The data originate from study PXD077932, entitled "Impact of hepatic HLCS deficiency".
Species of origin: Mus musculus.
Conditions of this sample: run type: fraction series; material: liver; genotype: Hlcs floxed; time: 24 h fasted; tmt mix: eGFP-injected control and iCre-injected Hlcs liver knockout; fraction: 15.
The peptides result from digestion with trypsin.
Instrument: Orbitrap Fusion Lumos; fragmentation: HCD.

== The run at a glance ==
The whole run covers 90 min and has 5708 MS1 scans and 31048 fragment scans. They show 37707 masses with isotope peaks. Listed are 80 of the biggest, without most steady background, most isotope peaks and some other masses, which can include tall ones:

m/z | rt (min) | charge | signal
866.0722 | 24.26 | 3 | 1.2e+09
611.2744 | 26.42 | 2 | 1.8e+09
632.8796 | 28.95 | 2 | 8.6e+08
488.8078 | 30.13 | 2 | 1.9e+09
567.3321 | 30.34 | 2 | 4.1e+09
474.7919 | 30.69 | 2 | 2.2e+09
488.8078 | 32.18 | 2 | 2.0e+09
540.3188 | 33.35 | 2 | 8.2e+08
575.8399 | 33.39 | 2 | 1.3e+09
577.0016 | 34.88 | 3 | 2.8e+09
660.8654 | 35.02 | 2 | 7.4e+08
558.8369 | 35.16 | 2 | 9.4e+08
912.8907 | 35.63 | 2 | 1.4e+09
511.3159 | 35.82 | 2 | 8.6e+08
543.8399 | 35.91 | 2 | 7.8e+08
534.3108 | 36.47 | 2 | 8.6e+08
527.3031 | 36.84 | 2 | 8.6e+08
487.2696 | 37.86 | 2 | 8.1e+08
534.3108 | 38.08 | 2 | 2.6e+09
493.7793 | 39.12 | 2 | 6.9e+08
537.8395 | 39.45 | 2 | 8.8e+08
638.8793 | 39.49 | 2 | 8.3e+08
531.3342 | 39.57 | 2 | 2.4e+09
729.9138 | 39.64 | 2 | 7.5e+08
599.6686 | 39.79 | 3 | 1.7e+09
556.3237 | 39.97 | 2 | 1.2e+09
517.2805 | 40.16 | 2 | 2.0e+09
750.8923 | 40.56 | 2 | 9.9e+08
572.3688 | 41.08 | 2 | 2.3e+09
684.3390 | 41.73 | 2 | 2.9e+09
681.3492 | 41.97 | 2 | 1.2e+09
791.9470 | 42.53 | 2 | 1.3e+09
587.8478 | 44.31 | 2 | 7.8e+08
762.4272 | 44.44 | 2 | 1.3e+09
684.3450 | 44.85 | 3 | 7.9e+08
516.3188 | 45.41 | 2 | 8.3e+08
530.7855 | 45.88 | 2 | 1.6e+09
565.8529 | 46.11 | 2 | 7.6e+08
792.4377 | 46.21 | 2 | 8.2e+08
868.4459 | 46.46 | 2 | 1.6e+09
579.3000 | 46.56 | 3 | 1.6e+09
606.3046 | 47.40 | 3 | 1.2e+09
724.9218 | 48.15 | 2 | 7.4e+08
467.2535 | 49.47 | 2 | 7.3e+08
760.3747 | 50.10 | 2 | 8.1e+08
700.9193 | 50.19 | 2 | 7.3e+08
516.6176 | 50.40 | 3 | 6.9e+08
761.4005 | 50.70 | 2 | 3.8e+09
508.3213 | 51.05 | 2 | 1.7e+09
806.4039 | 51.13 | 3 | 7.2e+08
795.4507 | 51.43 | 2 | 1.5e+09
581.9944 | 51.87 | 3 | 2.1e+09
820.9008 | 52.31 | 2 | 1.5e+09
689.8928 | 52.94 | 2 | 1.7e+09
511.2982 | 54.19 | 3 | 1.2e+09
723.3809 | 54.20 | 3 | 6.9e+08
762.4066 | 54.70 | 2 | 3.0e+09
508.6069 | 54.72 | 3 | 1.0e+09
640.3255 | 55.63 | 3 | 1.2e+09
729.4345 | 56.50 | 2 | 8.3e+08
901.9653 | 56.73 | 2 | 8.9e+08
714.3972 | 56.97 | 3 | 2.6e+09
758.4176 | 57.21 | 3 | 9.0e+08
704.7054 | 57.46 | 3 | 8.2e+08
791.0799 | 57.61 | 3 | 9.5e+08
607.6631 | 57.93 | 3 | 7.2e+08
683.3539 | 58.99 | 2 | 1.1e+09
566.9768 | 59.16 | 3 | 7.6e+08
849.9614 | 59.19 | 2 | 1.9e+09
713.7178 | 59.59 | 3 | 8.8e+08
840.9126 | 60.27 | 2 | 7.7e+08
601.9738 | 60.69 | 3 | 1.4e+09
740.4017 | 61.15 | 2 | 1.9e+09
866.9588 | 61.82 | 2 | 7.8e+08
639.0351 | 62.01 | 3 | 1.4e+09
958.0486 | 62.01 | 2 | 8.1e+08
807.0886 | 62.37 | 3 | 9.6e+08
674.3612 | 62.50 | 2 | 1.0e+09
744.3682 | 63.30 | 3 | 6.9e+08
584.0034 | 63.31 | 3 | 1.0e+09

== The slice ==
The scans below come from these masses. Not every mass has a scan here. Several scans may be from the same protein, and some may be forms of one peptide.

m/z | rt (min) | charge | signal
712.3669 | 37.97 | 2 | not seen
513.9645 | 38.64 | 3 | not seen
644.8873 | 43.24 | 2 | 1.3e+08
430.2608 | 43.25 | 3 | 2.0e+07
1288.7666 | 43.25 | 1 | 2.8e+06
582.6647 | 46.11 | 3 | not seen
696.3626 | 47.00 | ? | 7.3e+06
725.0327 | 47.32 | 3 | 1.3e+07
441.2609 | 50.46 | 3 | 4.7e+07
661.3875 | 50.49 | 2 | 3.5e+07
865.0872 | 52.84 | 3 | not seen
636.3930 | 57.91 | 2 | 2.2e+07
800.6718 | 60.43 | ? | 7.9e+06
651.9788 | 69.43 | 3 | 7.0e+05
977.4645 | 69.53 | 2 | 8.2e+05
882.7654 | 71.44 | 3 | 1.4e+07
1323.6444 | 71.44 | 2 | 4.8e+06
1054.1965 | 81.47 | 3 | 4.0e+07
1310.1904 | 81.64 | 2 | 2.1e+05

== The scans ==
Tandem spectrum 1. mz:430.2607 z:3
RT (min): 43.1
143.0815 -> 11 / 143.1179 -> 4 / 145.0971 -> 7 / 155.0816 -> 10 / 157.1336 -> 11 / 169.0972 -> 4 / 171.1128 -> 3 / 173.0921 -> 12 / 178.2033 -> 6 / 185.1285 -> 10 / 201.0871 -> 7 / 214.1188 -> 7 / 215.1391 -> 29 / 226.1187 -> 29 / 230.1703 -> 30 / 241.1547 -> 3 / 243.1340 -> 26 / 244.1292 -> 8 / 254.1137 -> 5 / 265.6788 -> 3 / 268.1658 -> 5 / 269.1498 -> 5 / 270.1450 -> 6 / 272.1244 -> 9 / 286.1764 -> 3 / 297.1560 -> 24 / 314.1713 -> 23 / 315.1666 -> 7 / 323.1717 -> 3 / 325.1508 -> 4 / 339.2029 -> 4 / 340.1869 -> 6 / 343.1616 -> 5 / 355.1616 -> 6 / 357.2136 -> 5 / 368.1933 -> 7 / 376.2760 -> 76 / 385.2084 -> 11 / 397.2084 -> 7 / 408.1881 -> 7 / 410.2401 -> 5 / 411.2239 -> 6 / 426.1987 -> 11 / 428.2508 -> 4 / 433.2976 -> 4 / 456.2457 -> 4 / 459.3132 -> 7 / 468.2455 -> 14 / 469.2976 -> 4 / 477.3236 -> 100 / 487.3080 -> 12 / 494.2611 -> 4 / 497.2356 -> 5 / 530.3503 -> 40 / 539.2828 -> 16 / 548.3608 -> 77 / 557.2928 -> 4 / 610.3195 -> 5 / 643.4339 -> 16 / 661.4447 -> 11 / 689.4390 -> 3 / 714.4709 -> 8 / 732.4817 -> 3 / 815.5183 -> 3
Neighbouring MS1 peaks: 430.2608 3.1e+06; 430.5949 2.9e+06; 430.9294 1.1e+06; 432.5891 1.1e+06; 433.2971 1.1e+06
Annotation: 376.2760 is y1 +K(tmt) | 477.3236 is y2 +T | 548.3608 is y3 +A | 661.4447 is y4 +L | 732.4817 is y5 +A | 243.1340 is b2 +LE | 314.1713 is b3 +A | 385.2084 is b4 +A | 456.2457 is b5 +A | 557.2928 is b6 +T | 459.3132 is y2-H2O | 530.3503 is y3-H2O | 265.6788 is y3-H2O^2 | 643.4339 is y4-H2O | 714.4709 is y5-H2O | 815.5183 is y6-H2O | 539.2828 is b6-H2O | 610.3195 is b7-H2O | 215.1391 is a2 | 286.1764 is a3 | 357.2136 is a4 | 428.2508 is a5 | 143.0815 is AA internal | 145.0971 is AT-CO internal | 155.0816 is AT-H2O internal | 157.1336 is AL-CO internal | 173.0921 is AT internal | 185.1285 is AL internal | 201.0871 is EA internal | 214.1188 is AAA internal | 226.1187 is AAT-H2O internal | 244.1292 is AAT internal | 254.1137 is EAA-H2O internal | 272.1244 is EAA internal | 315.1666 is AAAT internal | 343.1616 is EAAA internal | 230.1703 is cleaved tag
Candidates, best first: {"LEAAATALATK(tmt)": "secure, 99%"}

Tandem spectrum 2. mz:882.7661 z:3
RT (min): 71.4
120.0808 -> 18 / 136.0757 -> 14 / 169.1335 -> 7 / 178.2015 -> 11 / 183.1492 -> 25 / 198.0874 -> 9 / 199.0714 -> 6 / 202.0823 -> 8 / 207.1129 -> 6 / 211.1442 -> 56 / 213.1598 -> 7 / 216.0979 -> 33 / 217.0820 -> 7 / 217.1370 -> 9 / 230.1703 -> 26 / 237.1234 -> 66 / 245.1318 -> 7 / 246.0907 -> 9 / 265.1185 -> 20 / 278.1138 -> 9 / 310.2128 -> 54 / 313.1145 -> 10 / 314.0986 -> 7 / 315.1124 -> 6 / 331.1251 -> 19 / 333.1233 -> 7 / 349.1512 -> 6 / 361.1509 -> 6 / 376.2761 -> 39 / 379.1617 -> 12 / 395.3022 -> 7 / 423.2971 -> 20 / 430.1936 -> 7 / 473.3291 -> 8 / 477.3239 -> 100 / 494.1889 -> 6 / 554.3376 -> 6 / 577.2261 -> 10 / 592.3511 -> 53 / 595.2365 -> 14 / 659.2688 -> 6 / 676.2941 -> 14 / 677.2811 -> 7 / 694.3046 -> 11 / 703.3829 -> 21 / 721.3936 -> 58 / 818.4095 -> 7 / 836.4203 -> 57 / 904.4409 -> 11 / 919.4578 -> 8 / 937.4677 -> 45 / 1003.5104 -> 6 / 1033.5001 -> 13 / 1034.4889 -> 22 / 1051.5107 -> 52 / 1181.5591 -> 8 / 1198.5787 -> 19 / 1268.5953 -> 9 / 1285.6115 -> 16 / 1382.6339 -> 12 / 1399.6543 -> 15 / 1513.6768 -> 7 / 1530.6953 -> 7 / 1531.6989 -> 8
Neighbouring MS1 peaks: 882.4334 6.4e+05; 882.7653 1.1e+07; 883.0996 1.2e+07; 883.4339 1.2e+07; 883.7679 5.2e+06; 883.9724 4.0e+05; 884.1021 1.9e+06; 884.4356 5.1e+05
Annotation: 376.2761 is y1 +K(tmt) | 477.3239 is y2 +T | 592.3511 is y3 +D | 721.3936 is y4 +E | 836.4203 is y5 +D | 937.4677 is y6 +T | 1051.5107 is y7 +N | 1198.5787 is y8 +F | 1285.6115 is y9 +S | 1399.6543 is y10 +N | 1530.6953 is y11 +M | 265.1185 is b2 +TY | 379.1617 is b3 +N | 595.2365 is b5 +TD | 694.3046 is b6 +V | 904.4409 is b8 +PL | 1003.5104 is b9 +V | 703.3829 is y4-H2O | 818.4095 is y5-H2O | 919.4578 is y6-H2O | 1033.5001 is y7-H2O | 1034.4889 is y7-NH3 | 1181.5591 is y8-NH3 | 1268.5953 is y9-NH3 | 1382.6339 is y10-NH3 | 1513.6768 is y11-NH3 | 361.1509 is b3-H2O | 577.2261 is b5-H2O | 676.2941 is b6-H2O | 677.2811 is b6-NH3 | 237.1234 is a2 | 183.1492 is PL-CO internal | 198.0874 is NT-H2O internal | 199.0714 is TD-H2O internal | 202.0823 is NS internal | 211.1442 is PL internal | 213.1598 is LV internal | 216.0979 is NT internal | 217.0820 is TD internal | 217.1370 is LM-CO internal | 245.1318 is LM internal | 246.0907 is MN internal | 278.1138 is YN internal | 310.2128 is VPL internal | 313.1145 is NTD-H2O internal | 315.1124 is MNS-H2O internal | 331.1251 is NTD internal | 333.1233 is MNS internal | 349.1512 is NSF internal | 423.2971 is PLVL internal | 430.1936 is NTDV internal | 494.1889 is YNTD internal | 554.3376 is PLVLM internal | 120.0808 is imm(F) | 136.0757 is imm(Y) | 230.1703 is cleaved tag | 1531.6989 is y11 iso1
Candidates, best first: {"TYNTDVPLVLMNSFNTDEDTK(tmt)": "secure, 99%"}

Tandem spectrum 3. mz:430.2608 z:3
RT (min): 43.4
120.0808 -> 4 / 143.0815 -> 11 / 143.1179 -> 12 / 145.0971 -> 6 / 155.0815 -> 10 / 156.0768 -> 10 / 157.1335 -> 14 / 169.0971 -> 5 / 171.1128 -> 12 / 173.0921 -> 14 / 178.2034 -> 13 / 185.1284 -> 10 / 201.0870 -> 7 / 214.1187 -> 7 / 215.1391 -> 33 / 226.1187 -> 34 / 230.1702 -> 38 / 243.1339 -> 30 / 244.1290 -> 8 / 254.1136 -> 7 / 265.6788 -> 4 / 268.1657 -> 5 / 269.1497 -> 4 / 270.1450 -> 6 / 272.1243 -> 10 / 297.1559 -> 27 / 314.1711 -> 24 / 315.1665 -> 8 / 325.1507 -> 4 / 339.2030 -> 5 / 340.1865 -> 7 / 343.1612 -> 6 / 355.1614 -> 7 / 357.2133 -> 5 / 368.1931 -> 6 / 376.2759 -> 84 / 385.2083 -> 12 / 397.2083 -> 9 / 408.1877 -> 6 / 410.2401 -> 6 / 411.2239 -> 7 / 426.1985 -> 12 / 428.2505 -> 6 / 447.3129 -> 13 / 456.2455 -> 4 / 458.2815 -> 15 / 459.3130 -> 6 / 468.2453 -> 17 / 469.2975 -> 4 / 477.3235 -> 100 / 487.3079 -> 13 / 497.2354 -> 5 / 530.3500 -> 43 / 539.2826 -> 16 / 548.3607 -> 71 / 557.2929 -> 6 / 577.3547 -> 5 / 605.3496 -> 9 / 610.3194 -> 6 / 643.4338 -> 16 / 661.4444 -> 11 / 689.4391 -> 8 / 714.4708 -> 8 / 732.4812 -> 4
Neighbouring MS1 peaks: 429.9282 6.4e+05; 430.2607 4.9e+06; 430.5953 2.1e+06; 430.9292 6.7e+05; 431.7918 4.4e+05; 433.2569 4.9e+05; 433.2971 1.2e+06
Same precursor as scan 1 and at about the same time. Recurring here: scan 1's b4, b5, b6, y1, y2, y3, y4 and y5.
Annotation: 376.2759 is y1 +K(tmt) | 477.3235 is y2 +T | 548.3607 is y3 +A | 661.4444 is y4 +L | 732.4812 is y5 +A | 243.1339 is b2 +LE | 314.1711 is b3 +A | 385.2083 is b4 +A | 456.2455 is b5 +A | 557.2929 is b6 +T | 459.3130 is y2-H2O | 530.3500 is y3-H2O | 265.6788 is y3-H2O^2 | 643.4338 is y4-H2O | 714.4708 is y5-H2O | 539.2826 is b6-H2O | 610.3194 is b7-H2O | 215.1391 is a2 | 357.2133 is a4 | 428.2505 is a5 | 143.0815 is AA internal | 145.0971 is AT-CO internal | 155.0815 is AT-H2O internal | 157.1335 is AL-CO internal | 173.0921 is AT internal | 185.1284 is AL internal | 201.0870 is EA internal | 214.1187 is AAA internal | 226.1187 is AAT-H2O internal | 244.1290 is AAT internal | 254.1136 is EAA-H2O internal | 272.1243 is EAA internal | 315.1665 is AAAT internal | 343.1612 is EAAA internal | 230.1702 is cleaved tag
Candidates, best first: {"LEAAATALATK(tmt)": "secure, 99%"}

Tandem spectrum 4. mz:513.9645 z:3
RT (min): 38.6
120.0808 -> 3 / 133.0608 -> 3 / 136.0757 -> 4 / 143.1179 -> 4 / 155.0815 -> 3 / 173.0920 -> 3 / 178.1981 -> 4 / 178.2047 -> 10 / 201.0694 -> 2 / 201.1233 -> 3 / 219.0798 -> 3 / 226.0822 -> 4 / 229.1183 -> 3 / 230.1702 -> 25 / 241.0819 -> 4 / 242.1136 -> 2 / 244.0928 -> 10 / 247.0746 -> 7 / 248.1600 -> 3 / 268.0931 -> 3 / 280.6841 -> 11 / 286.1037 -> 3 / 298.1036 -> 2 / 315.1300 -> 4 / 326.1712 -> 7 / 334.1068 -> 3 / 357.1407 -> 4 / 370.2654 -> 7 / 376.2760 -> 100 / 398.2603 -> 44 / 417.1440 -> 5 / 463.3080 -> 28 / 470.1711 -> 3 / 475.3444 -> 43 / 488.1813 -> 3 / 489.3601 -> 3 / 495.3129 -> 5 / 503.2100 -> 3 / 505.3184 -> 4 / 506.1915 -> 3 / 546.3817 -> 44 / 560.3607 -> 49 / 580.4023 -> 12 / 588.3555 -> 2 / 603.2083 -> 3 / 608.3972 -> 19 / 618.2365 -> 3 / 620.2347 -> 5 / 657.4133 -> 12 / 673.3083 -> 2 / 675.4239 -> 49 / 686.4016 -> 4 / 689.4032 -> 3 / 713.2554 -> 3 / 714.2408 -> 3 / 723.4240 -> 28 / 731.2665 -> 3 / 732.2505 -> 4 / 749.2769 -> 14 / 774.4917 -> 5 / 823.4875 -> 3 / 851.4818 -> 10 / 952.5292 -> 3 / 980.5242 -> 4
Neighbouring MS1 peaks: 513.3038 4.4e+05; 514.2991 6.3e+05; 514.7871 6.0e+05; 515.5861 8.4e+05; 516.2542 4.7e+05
Annotation: 376.2760 is y1 +K(tmt) | 463.3080 is y2 +S | 560.3607 is y3 +P | 280.6841 is y3^2 | 689.4032 is y4 +E | 398.2603 is b2 +(tmt)-PA | 495.3129 is b3 +P | 608.3972 is b4 +I | 723.4240 is b5 +D | 851.4818 is b6 +Q | 980.5242 is b7 +E | 370.2654 is a2 | 580.4023 is a4 | 823.4875 is a6 | 952.5292 is a7 | 201.1233 is ID-CO internal | 229.1183 is ID internal | 244.0928 is DQ internal | 326.1712 is PID internal | 230.1702 is cleaved tag
Candidates, best first: {"(tmt)-PAPIDQEPSK(tmt)": "secure, 99%"}

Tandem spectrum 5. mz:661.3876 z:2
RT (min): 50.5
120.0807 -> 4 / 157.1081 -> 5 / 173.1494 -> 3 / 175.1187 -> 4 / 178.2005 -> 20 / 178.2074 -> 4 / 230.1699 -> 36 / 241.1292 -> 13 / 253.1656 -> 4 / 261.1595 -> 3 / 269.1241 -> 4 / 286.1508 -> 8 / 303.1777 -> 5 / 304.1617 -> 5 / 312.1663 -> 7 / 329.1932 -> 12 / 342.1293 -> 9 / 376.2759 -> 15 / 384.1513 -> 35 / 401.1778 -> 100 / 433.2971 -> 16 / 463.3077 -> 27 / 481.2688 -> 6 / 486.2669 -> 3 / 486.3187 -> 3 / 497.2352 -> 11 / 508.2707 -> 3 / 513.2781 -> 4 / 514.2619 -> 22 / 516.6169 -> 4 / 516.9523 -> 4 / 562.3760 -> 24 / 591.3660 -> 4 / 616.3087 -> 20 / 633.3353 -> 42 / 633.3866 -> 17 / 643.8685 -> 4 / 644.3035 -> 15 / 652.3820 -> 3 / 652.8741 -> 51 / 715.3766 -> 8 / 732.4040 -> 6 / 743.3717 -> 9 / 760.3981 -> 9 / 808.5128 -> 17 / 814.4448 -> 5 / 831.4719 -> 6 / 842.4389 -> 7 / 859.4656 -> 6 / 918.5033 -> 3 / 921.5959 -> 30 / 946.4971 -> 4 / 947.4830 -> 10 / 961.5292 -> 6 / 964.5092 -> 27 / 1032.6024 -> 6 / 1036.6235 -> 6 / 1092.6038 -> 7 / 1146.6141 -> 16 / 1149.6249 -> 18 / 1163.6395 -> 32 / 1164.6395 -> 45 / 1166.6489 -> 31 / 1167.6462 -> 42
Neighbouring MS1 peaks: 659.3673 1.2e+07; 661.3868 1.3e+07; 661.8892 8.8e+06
Annotation: 376.2759 is y1 +K(tmt) | 463.3077 is y2 +S | 562.3760 is y3 +V | 808.5128 is y5 +FV | 921.5959 is y6 +L | 1036.6235 is y7 +D | 286.1508 is b2 +RE | 401.1778 is b3 +D | 514.2619 is b4 +L | 760.3981 is b6 +FV | 859.4656 is b7 +V | 946.4971 is b8 +S | 269.1241 is b2-NH3 | 384.1513 is b3-NH3 | 497.2352 is b4-NH3 | 644.3035 is b5-NH3 | 743.3717 is b6-NH3 | 842.4389 is b7-NH3 | 486.2669 is a4 | 732.4040 is a6 | 831.4719 is a7 | 918.5033 is a8 | 652.3820 is parent-H2O^2 | 652.8741 is parent-NH3^2 | 261.1595 is LF internal | 120.0807 is imm(F) | 230.1699 is cleaved tag
Candidates, best first: {"REDLFVVSK(tmt)": "secure, 99%"}

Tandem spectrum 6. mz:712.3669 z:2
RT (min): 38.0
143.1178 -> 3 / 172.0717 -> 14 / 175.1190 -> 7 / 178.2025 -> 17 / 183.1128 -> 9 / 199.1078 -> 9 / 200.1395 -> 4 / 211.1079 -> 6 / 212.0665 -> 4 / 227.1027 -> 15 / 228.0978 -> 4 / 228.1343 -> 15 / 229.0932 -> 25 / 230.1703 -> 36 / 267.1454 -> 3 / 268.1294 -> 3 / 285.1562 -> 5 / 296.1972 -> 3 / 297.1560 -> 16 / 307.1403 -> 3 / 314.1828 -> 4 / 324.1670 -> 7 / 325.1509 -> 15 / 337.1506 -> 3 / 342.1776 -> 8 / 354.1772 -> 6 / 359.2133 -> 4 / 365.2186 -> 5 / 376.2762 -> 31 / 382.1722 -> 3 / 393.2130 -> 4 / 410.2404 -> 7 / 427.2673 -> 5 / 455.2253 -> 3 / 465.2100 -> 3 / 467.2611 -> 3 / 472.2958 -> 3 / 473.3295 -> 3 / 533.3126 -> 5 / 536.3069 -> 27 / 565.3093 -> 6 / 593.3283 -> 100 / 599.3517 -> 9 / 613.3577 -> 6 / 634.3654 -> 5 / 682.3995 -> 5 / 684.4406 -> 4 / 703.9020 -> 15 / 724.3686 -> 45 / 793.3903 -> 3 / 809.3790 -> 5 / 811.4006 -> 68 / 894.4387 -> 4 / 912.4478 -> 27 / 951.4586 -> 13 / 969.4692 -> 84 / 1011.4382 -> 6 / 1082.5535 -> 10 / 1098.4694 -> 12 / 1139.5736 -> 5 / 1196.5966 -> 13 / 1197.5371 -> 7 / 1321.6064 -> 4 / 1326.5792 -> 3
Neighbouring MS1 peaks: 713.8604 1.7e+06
Annotation: 376.2762 is y1 +K(tmt) | 536.3069 is y2 +C(cam) | 593.3283 is y3 +G | 724.3686 is y4 +M | 811.4006 is y5 +S | 912.4478 is y6 +T | 969.4692 is y7 +G | 1082.5535 is y8 +L | 1139.5736 is y9 +G | 1196.5966 is y10 +G | 228.1343 is b2 +LN | 285.1562 is b3 +G | 342.1776 is b4 +G | 793.3903 is y5-H2O | 894.4387 is y6-H2O | 951.4586 is y7-H2O | 211.1079 is b2-NH3 | 267.1454 is b3-H2O | 268.1294 is b3-NH3 | 324.1670 is b4-H2O | 325.1509 is b4-NH3 | 200.1395 is a2 | 314.1828 is a4 | 172.0717 is NG internal | 229.0932 is NGG internal | 230.1703 is cleaved tag
Candidates, best first: {"LNGGLGTSMGC(cam)K(tmt)": "secure, 99%"}

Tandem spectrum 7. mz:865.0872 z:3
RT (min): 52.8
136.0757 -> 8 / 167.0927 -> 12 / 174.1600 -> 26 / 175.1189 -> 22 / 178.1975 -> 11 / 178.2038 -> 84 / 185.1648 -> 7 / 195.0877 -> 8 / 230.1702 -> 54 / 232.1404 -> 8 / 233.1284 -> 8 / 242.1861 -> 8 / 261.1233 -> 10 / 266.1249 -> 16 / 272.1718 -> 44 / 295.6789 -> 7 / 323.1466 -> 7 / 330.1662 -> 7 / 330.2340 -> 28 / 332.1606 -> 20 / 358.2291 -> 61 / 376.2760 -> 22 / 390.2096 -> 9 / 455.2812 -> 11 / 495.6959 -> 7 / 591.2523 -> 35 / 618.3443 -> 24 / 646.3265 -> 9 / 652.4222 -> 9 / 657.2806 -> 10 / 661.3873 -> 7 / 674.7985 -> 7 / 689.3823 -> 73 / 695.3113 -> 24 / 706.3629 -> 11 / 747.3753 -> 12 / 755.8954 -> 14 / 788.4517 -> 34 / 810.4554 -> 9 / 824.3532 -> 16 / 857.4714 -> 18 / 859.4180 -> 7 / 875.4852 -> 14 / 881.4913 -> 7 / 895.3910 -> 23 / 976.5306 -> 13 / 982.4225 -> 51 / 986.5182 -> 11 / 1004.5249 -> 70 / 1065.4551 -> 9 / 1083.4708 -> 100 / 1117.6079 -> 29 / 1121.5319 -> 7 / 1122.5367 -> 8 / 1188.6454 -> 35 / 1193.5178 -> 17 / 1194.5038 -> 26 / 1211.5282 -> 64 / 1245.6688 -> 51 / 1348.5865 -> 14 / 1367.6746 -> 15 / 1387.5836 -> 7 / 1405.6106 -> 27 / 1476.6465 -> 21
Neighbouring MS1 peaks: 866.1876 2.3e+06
Annotation: 175.1189 is y1 +R | 232.1404 is y2 +G | 390.2096 is y4 +GT | 695.3113 is y6 +SW(diox) | 824.3532 is y7 +E | 895.3910 is y8 +A | 982.4225 is y9 +S | 1083.4708 is y10 +T | 1211.5282 is y11 +Q | 1348.5865 is y12 +H | 674.7985 is y12^2 | 1405.6106 is y13 +G | 1476.6465 is y14 +A | 358.2291 is b1 +(tmt)-Q | 455.2812 is b2 +P | 618.3443 is b3 +Y | 689.3823 is b4 +A | 788.4517 is b5 +V | 875.4852 is b6 +S | 1004.5249 is b7 +E | 1117.6079 is b8 +L | 1188.6454 is b9 +A | 1245.6688 is b10 +G | 755.8954 is b12^2 +HQ | 591.2523 is y5-NH3 | 1065.4551 is y10-H2O | 1193.5178 is y11-H2O | 1194.5038 is y11-NH3 | 857.4714 is b6-H2O | 986.5182 is b7-H2O | 330.2340 is a1 | 661.3873 is a4 | 976.5306 is a7 | 859.4180 is parent-NH3^3 | 167.0927 is GH-CO internal | 195.0877 is GH internal | 233.1284 is PY-CO internal | 261.1233 is PY internal | 266.1249 is HQ internal | 323.1466 is GHQ internal | 330.1662 is SEL internal | 332.1606 is PYA internal | 136.0757 is imm(Y) | 230.1702 is cleaved tag
Candidates, best first: {"(tmt)-QPYAVSELAGHQTSAESW(diox)GTGR": "probable, 90%"}

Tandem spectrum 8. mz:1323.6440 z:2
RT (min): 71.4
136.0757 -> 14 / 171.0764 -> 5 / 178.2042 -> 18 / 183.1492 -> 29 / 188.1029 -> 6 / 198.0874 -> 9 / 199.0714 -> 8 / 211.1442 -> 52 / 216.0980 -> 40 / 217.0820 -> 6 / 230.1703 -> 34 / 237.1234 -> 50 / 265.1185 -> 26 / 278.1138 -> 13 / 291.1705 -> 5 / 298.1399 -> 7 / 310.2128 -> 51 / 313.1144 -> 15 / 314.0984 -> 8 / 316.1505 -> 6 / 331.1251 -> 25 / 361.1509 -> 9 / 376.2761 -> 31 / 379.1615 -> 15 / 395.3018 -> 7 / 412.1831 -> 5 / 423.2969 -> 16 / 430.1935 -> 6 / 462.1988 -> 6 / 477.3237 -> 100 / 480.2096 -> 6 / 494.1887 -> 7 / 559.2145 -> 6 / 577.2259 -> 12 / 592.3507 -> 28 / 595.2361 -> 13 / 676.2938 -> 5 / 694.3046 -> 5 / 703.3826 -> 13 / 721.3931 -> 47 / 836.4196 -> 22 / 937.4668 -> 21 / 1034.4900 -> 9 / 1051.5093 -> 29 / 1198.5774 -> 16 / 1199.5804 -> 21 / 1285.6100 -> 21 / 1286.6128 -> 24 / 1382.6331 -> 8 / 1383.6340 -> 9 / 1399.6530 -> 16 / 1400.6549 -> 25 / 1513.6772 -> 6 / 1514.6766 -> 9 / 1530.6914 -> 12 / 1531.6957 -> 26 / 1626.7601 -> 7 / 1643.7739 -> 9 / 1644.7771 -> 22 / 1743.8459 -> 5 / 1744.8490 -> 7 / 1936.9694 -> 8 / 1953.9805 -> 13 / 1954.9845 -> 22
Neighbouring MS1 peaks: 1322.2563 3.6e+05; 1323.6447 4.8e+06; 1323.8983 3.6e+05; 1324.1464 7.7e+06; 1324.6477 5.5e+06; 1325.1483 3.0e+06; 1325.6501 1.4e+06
Same neutral mass as scan 2, in a different charge state and at about the same time. Shared peaks include scan 2's y4, y5, y6, y7, y8, y9, y10 and y11.
Annotation: 376.2761 is y1 +K(tmt) | 477.3237 is y2 +T | 592.3507 is y3 +D | 721.3931 is y4 +E | 836.4196 is y5 +D | 937.4668 is y6 +T | 1051.5093 is y7 +N | 1198.5774 is y8 +F | 1285.6100 is y9 +S | 1399.6530 is y10 +N | 1530.6914 is y11 +M | 1643.7739 is y12 +L | 265.1185 is b2 +TY | 379.1615 is b3 +N | 480.2096 is b4 +T | 595.2361 is b5 +D | 694.3046 is b6 +V | 703.3826 is y4-H2O | 1034.4900 is y7-NH3 | 1382.6331 is y10-NH3 | 1513.6772 is y11-NH3 | 1626.7601 is y12-NH3 | 361.1509 is b3-H2O | 462.1988 is b4-H2O | 577.2259 is b5-H2O | 676.2938 is b6-H2O | 237.1234 is a2 | 183.1492 is PL-CO internal | 188.1029 is NT-CO internal | 198.0874 is NT-H2O internal | 199.0714 is TD-H2O internal | 211.1442 is PL internal | 216.0980 is NT internal | 217.0820 is TD internal | 278.1138 is YN internal | 298.1399 is TDV-H2O internal | 310.2128 is VPL internal | 313.1144 is NTD-H2O internal | 316.1505 is TDV internal | 331.1251 is NTD internal | 423.2969 is PLVL internal | 430.1935 is NTDV internal | 494.1887 is YNTD internal | 136.0757 is imm(Y) | 230.1703 is cleaved tag | 1199.5804 is y8 iso1 | 1286.6128 is y9 iso1 | 1383.6340 is y10-NH3 iso1 | 1400.6549 is y10 iso1 | 1514.6766 is y11-NH3 iso1
Candidates, best first: {"TYNTDVPLVLMNSFNTDEDTK(tmt)": "secure, 99%"}

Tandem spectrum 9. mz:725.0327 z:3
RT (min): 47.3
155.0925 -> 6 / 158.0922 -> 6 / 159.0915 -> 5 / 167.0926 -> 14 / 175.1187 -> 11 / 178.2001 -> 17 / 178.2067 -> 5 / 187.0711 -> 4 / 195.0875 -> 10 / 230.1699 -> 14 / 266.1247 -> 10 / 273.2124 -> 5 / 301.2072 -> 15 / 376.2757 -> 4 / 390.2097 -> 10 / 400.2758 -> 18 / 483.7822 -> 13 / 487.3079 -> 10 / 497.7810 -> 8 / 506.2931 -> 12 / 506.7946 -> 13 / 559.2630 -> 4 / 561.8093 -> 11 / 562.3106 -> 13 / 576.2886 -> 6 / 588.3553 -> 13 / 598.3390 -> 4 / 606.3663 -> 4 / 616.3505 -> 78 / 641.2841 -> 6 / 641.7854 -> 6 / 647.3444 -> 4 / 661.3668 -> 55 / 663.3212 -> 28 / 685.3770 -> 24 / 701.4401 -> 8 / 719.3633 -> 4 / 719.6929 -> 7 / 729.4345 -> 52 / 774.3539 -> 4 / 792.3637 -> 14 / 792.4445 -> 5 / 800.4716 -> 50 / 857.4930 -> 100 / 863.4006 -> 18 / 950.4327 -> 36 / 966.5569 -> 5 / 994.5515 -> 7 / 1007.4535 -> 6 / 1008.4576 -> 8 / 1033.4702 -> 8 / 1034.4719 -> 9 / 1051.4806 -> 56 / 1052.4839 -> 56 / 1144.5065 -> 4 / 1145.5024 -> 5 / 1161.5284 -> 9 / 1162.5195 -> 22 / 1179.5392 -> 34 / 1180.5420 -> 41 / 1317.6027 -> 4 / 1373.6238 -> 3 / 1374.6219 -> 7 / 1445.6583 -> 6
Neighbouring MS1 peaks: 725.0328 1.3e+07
Against scan 7, the neutral mass is about 420.16 Da lighter. Shared peaks include scan 7's y1 and y4. Shifted by that mass: scan 7's y10 to 663.3212 (y6 here).
Annotation: 175.1187 is y1 +R | 390.2097 is y4 +GTG | 576.2886 is y5 +W | 663.3212 is y6 +S | 792.3637 is y7 +E | 863.4006 is y8 +A | 950.4327 is y9 +S | 1051.4806 is y10 +T | 1179.5392 is y11 +Q | 1373.6238 is y13 +GH | 301.2072 is b1 +(tmt)-A | 400.2758 is b2 +V | 487.3079 is b3 +S | 616.3505 is b4 +E | 729.4345 is b5 +L | 800.4716 is b6 +A | 857.4930 is b7 +G | 994.5515 is b8 +H | 497.7810 is b8^2 | 561.8093 is b9^2 +Q | 158.0922 is y1-NH3 | 559.2630 is y5-NH3 | 774.3539 is y7-H2O | 1033.4702 is y10-H2O | 1161.5284 is y11-H2O | 1162.5195 is y11-NH3 | 598.3390 is b4-H2O | 273.2124 is a1 | 588.3553 is a4 | 701.4401 is a5 | 966.5569 is a8 | 719.3633 is parent-NH3^3 | 167.0926 is GH-CO internal | 195.0875 is GH internal | 266.1247 is HQ internal | 159.0915 is imm(W) | 230.1699 is cleaved tag | 562.3106 is b9^2 iso1 | 719.6929 is parent-NH3^3 iso1 | 1034.4719 is y10-H2O iso1 | 1052.4839 is y10 iso1 | 1180.5420 is y11 iso1
Candidates, best first: {"(tmt)-AVSELAGHQTSAESWGTGR": "secure, 99%"}

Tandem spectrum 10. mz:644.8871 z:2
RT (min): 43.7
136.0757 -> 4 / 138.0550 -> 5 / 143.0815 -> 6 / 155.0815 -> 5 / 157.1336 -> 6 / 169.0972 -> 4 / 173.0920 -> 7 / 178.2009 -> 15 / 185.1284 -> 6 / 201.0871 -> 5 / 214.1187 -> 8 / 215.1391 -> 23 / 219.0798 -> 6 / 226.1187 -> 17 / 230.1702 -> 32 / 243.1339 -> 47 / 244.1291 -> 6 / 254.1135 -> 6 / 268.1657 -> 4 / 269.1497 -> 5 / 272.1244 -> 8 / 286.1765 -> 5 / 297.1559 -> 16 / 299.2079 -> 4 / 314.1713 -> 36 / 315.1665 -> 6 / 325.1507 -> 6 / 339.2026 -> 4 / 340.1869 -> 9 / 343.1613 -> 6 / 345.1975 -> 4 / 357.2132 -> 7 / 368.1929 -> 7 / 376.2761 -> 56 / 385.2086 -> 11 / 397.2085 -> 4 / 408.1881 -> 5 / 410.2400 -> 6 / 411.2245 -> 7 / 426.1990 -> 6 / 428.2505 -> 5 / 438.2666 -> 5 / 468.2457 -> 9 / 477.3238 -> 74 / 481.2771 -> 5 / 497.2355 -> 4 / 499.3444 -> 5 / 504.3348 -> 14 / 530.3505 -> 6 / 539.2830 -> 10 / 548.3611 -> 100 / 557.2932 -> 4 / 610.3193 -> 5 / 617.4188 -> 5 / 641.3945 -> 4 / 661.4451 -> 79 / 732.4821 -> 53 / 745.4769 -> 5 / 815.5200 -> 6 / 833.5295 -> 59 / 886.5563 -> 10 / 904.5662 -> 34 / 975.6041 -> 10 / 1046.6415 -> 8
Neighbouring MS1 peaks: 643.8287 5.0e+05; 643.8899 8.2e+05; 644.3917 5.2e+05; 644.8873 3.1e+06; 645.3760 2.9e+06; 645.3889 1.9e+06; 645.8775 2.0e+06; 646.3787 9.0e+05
Same neutral mass as scan 1, at another charge. Recurring here: scan 1's b3, b4, b6, y1, y2, y3, y4 and y5.
Annotation: 376.2761 is y1 +K(tmt) | 477.3238 is y2 +T | 548.3611 is y3 +A | 661.4451 is y4 +L | 732.4821 is y5 +A | 833.5295 is y6 +T | 904.5662 is y7 +A | 975.6041 is y8 +A | 1046.6415 is y9 +A | 243.1339 is b2 +LE | 314.1713 is b3 +A | 385.2086 is b4 +A | 557.2932 is b6 +AT | 530.3505 is y3-H2O | 815.5200 is y6-H2O | 886.5563 is y7-H2O | 539.2830 is b6-H2O | 610.3193 is b7-H2O | 215.1391 is a2 | 286.1765 is a3 | 357.2132 is a4 | 143.0815 is AA internal | 155.0815 is AT-H2O internal | 157.1336 is AL-CO internal | 173.0920 is AT internal | 185.1284 is AL internal | 201.0871 is EA internal | 214.1187 is AAA internal | 226.1187 is AAT-H2O internal | 244.1291 is AAT internal | 254.1135 is EAA-H2O internal | 272.1244 is EAA internal | 315.1665 is AAAT internal | 343.1613 is EAAA internal | 230.1702 is cleaved tag
Candidates, best first: {"LEAAATALATK(tmt)": "secure, 99%"}

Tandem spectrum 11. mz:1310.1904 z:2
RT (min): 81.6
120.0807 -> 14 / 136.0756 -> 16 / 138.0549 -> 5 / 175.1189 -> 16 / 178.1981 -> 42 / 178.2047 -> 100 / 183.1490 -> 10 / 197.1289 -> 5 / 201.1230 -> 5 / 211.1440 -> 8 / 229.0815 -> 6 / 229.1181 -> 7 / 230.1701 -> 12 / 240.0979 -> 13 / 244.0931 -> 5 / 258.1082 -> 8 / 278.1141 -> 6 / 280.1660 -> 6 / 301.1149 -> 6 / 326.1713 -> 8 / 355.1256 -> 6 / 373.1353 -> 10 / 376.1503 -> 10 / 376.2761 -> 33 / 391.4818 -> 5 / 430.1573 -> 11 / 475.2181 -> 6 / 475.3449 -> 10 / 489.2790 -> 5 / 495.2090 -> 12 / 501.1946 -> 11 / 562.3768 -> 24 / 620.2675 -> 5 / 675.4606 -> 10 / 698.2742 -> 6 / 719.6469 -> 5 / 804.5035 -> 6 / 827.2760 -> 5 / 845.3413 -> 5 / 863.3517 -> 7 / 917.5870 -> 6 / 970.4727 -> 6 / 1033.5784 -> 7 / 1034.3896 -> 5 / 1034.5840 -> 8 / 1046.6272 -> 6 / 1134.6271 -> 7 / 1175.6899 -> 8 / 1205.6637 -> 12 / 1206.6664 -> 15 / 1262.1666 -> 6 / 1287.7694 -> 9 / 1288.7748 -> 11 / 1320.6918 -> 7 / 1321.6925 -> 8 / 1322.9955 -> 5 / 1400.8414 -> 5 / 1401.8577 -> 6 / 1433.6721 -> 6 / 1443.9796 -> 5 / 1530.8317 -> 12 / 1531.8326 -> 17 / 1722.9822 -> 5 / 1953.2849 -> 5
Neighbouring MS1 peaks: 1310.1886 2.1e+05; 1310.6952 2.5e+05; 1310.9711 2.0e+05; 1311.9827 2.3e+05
Annotation: 376.2761 is y1 +K(tmt) | 475.3449 is y2 +V | 562.3768 is y3 +S | 675.4606 is y4 +L | 804.5035 is y5 +E | 917.5870 is y6 +L | 1046.6272 is y7 +E | 1287.7694 is y9 +LQ | 258.1082 is b2 +(ac)-SQ | 373.1353 is b3 +D | 430.1573 is b4 +G | 501.1946 is b5 +A | 863.3517 is b8 +SQF | 240.0979 is b2-H2O | 355.1256 is b3-H2O | 698.2742 is b7-H2O | 845.3413 is b8-H2O | 244.0931 is DGA internal | 301.1149 is QDG internal | 120.0807 is imm(F) | 230.1701 is cleaved tag | 1288.7748 is y9 iso1
Candidates, best first: {"(ac)-SQDGASQFQEVILQELELSVK(tmt)": "secure, 99%"}

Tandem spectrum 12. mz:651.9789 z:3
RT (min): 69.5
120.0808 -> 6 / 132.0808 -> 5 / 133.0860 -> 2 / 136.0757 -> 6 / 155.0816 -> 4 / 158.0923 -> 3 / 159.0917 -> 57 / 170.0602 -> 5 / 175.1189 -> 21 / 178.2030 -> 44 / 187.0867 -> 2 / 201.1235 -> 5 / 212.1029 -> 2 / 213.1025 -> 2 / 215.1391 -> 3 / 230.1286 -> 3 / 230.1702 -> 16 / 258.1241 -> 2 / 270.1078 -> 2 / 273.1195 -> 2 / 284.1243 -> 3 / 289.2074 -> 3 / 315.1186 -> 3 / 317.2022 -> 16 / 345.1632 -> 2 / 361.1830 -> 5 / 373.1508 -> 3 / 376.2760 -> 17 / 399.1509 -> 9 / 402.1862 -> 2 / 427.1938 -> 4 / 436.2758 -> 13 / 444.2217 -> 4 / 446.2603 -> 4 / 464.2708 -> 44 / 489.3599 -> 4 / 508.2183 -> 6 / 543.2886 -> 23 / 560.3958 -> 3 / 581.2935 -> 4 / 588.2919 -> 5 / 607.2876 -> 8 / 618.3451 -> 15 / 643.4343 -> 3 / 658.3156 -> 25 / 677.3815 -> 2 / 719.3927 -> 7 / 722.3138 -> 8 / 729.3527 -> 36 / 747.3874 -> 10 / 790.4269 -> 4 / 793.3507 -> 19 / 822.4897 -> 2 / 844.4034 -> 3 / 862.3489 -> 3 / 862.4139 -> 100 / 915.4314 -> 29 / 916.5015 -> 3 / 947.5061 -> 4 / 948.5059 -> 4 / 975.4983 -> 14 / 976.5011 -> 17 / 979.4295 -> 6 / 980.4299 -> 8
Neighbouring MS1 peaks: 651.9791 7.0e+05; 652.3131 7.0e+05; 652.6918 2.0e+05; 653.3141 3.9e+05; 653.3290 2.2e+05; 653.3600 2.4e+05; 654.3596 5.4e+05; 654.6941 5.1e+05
Annotation: 175.1189 is y1 +R | 361.1830 is y3 +AD | 508.2183 is y4 +M(ox) | 607.2876 is y5 +V | 722.3138 is y6 +D | 793.3507 is y7 +A | 979.4295 is y8 +W | 317.2022 is b1 +(tmt)-S | 464.2708 is b2 +F | 618.3451 is b4 +PG | 747.3874 is b5 +E | 862.4139 is b6 +D | 975.4983 is b7 +I | 158.0923 is y1-NH3 | 273.1195 is y2-NH3 | 444.2217 is y4-CH4SO | 543.2886 is y5-CH4SO | 658.3156 is y6-CH4SO | 729.3527 is y7-CH4SO | 915.4314 is y8-CH4SO | 446.2603 is b2-H2O | 844.4034 is b6-H2O | 289.2074 is a1 | 436.2758 is a2 | 719.3927 is a5 | 947.5061 is a7 | 155.0816 is PG internal | 230.1286 is WA-CO internal | 258.1241 is WA internal | 284.1243 is PGE internal | 373.1508 is WAD internal | 399.1509 is PGED internal | 120.0808 is imm(F) | 159.0917 is imm(W) | 230.1702 is cleaved tag | 948.5059 is a7 iso1 | 976.5011 is b7 iso1
Candidates, best first: {"(tmt)-SFPGEDIWADVM(ox)ADR": "secure, 99%"}

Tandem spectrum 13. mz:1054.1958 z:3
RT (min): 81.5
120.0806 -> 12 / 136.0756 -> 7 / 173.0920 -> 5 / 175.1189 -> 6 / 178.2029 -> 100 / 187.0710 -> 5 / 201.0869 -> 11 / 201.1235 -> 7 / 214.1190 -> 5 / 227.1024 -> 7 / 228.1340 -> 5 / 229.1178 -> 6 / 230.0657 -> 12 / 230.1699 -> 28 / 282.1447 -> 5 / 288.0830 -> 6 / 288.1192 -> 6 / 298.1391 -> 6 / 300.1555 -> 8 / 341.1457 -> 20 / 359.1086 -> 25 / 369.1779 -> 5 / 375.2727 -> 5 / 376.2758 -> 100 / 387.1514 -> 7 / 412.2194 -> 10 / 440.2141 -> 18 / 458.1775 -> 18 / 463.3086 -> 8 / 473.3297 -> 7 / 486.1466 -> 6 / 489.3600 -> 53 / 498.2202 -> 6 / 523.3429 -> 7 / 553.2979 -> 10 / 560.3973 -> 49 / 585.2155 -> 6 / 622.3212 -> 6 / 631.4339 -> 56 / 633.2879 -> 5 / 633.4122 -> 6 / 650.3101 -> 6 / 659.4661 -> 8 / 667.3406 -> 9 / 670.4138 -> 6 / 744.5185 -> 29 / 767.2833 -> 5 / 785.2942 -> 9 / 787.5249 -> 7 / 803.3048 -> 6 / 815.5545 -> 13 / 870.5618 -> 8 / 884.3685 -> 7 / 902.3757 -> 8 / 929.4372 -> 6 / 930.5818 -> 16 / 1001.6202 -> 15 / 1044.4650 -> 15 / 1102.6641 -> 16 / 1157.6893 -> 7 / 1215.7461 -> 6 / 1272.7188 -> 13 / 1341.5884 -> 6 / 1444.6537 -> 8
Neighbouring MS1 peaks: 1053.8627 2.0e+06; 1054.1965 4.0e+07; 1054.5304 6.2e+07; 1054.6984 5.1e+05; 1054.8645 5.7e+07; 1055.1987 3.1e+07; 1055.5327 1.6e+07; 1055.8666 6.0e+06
Annotation: 376.2758 is y1 +K(tmt) | 489.3600 is y2 +L | 560.3973 is y3 +A | 631.4339 is y4 +A | 744.5185 is y5 +L | 815.5545 is y6 +A | 930.5818 is y7 +D | 1001.6202 is y8 +A | 1102.6641 is y9 +T | 1215.7461 is y10 +L | 201.0869 is b2 +EA | 300.1555 is b3 +V | 803.3048 is b8 | 902.3757 is b9 +V | 1341.5884 is b13 | 282.1447 is b3-H2O | 785.2942 is b8-H2O | 884.3685 is b9-H2O | 173.0920 is a2 | 187.0710 is AD internal | 201.1235 is DL-CO internal | 214.1190 is NV internal | 227.1024 is PE internal | 228.1340 is LN internal | 229.1178 is DL internal | 288.0830 is GDD internal | 288.1192 is TAD internal | 341.1457 is PEN internal | 387.1514 is VGDD internal | 440.2141 is VPEN internal | 553.2979 is PENVL internal | 667.3406 is PENVLN internal | 120.0806 is imm(F) | 230.1699 is cleaved tag
Candidates, best first: {"EAVGDDESVPENVLNFDDLTADALAALK(tmt)": "secure, 99%"}

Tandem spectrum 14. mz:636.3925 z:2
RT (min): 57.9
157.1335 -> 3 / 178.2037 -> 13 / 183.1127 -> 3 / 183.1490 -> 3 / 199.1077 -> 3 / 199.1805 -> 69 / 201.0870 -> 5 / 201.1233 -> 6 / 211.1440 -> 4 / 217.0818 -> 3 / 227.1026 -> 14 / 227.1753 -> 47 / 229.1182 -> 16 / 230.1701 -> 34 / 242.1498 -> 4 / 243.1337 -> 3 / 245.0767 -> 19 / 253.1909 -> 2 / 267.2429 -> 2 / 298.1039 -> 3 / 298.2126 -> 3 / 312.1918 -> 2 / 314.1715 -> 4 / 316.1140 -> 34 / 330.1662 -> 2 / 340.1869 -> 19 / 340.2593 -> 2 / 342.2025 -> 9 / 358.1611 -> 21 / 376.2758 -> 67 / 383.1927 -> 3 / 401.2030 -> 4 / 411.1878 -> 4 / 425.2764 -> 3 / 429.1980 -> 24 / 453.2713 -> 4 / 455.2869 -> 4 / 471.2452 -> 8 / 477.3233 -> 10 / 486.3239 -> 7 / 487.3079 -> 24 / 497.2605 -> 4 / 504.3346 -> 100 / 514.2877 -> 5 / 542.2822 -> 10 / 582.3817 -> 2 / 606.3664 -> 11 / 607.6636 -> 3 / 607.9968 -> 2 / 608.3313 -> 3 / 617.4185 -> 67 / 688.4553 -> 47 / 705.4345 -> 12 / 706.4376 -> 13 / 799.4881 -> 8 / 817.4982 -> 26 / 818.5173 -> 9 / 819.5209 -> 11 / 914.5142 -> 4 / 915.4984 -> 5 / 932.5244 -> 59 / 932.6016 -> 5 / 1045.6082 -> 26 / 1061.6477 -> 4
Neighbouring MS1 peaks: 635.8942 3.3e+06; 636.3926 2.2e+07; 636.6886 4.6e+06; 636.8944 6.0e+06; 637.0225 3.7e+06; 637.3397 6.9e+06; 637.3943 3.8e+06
Annotation: 376.2758 is y1 +K(tmt) | 504.3346 is y2 +Q | 617.4185 is y3 +I | 688.4553 is y4 +A | 817.4982 is y5 +E | 932.5244 is y6 +D | 1045.6082 is y7 +I | 227.1753 is b2 +LL | 340.2593 is b3 +I | 455.2869 is b4 +D | 486.3239 is y2-H2O | 487.3079 is y2-NH3 | 799.4881 is y5-H2O | 914.5142 is y6-H2O | 915.4984 is y6-NH3 | 199.1805 is a2 | 201.0870 is EA internal | 201.1233 is ID-CO internal | 217.0818 is DE-CO internal | 229.1182 is ID internal | 242.1498 is IQ internal | 245.0767 is DE internal | 298.1039 is DEA-H2O internal | 314.1715 is EAI internal | 316.1140 is DEA internal | 342.2025 is LID internal | 358.1611 is IDE internal | 429.1980 is IDEA internal | 471.2452 is LIDE internal | 230.1701 is cleaved tag
Candidates, best first: {"LLIDEAIQK(tmt)": "secure, 99%"}

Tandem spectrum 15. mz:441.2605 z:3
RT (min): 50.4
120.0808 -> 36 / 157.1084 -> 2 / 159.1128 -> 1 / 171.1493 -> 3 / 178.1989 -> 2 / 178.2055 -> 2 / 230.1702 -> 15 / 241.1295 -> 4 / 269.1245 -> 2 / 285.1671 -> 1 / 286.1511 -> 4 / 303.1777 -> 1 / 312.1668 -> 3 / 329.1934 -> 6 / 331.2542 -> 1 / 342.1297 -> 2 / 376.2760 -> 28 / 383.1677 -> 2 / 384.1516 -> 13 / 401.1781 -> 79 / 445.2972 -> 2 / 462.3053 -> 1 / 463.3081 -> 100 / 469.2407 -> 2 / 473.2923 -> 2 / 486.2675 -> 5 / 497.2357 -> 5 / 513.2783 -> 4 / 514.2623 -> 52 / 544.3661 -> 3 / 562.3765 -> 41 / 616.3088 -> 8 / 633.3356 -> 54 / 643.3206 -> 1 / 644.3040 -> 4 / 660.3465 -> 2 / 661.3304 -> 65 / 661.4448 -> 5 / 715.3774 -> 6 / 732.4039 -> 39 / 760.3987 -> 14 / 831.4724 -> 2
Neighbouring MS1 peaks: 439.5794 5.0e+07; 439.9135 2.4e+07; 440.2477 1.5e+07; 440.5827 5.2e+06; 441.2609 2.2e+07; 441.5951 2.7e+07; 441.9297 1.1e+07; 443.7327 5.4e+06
The same neutral mass as scan 5, at another charge and at about the same time. The peaks in common include that scan's b2, b3, b4, b6, y1, y2 and y3.
Annotation: 376.2760 is y1 +K(tmt) | 463.3081 is y2 +S | 562.3765 is y3 +V | 661.4448 is y4 +V | 286.1511 is b2 +RE | 401.1781 is b3 +D | 514.2623 is b4 +L | 661.3304 is b5 +F | 760.3987 is b6 +V | 445.2972 is y2-H2O | 544.3661 is y3-H2O | 269.1245 is b2-NH3 | 383.1677 is b3-H2O | 384.1516 is b3-NH3 | 497.2357 is b4-NH3 | 643.3206 is b5-H2O | 644.3040 is b5-NH3 | 486.2675 is a4 | 633.3356 is a5 | 732.4039 is a6 | 120.0808 is imm(F) | 230.1702 is cleaved tag
Candidates, best first: {"REDLFVVSK(tmt)": "secure, 99%"}

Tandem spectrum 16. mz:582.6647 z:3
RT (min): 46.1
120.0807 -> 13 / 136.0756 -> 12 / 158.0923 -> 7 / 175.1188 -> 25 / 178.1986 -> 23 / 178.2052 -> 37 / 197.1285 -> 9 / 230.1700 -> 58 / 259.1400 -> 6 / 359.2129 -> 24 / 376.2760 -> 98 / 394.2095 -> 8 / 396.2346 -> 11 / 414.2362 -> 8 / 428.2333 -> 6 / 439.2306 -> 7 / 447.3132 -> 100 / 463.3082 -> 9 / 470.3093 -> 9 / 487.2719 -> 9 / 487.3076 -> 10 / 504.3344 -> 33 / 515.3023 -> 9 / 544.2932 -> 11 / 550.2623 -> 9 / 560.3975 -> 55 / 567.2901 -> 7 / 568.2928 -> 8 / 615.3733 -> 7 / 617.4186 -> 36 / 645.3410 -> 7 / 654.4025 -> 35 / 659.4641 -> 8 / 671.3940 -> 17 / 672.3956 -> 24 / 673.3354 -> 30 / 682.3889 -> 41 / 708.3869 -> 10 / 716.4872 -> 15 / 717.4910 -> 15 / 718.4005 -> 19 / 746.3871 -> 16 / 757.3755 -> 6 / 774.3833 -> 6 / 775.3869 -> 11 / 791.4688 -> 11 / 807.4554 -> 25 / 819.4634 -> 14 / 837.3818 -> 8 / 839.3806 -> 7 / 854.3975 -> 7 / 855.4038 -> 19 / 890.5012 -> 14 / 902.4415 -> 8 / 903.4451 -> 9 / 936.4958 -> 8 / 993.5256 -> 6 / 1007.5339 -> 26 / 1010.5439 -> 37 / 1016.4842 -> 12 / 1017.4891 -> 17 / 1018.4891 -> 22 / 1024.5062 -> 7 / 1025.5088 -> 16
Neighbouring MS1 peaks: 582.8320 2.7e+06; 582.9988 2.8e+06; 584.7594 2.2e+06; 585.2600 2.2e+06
Annotation: 376.2760 is y1 +K(tmt) | 504.3344 is y2 +Q | 617.4186 is y3 +L | 359.2129 is b1 +(tmt)-E | 487.2719 is b2 +Q | 544.2932 is b3 +G | 673.3354 is b4 +E | 774.3833 is b5 +T | 902.4415 is b6 +Q | 1016.4842 is b7 +N | 487.3076 is y2-NH3 | 645.3410 is a4 | 746.3871 is a5 | 230.1700 is cleaved tag | 903.4451 is b6 iso1
Candidates, best first: {"(tmt)-EQGETQNILQK(tmt)": "secure, 99%"}

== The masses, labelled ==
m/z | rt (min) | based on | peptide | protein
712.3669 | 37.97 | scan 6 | LNGGLGTSMGC(cam)K(tmt) | Ugp2
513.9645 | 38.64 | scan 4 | (tmt)-PAPIDQEPSK(tmt) | Sars1
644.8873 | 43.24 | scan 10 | LEAAATALATK(tmt) | Rpl4
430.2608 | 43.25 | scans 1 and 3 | LEAAATALATK(tmt) | Rpl4
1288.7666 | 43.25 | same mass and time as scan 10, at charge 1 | LEAAATALATK(tmt) | Rpl4
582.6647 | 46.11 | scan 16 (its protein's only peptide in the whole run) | (tmt)-EQGETQNILQK(tmt) | Klkb1 (rests on one peptide)
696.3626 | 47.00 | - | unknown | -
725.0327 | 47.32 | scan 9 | (tmt)-AVSELAGHQTSAESWGTGR | Rpl4
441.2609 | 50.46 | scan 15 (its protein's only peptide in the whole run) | REDLFVVSK(tmt) | Akr1e2 (rests on one peptide)
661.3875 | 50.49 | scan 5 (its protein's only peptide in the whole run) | REDLFVVSK(tmt) | Akr1e2 (rests on one peptide)
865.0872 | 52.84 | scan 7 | (tmt)-QPYAVSELAGHQTSAESW(diox)GTGR | Rpl4
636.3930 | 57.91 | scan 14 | LLIDEAIQK(tmt) | Sars1
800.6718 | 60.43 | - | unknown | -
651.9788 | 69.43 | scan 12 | (tmt)-SFPGEDIWADVM(ox)ADR | Sirt3
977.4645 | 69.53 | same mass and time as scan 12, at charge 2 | (tmt)-SFPGEDIWADVM(ox)ADR | Sirt3
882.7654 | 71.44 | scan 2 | TYNTDVPLVLMNSFNTDEDTK(tmt) | Ugp2
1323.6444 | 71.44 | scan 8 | TYNTDVPLVLMNSFNTDEDTK(tmt) | Ugp2
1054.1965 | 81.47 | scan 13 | EAVGDDESVPENVLNFDDLTADALAALK(tmt) | Sars1
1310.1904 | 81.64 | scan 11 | (ac)-SQDGASQFQEVILQELELSVK(tmt) | Ugp2

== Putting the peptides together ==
- Scans 1, 3, 7, 9 and 10: 3 peptides of Large ribosomal subunit protein uL4 (Rpl4, Q9D8E6). These scans cover residues 50-71 and 354-364 of its 419 residues.
- Scans 2, 6, 8 and 11: 3 peptides of UTP--glucose-1-phosphate uridylyltransferase (Ugp2, Q91ZJ5). These scans cover residues 13-33, 113-124 and 152-172 of its 508 residues.
- Scans 4, 13 and 14: 3 peptides of Serine--tRNA ligase, cytoplasmic (Sars1, P26638). These scans cover residues 72-99, 108-116 and 473-482 of its 512 residues.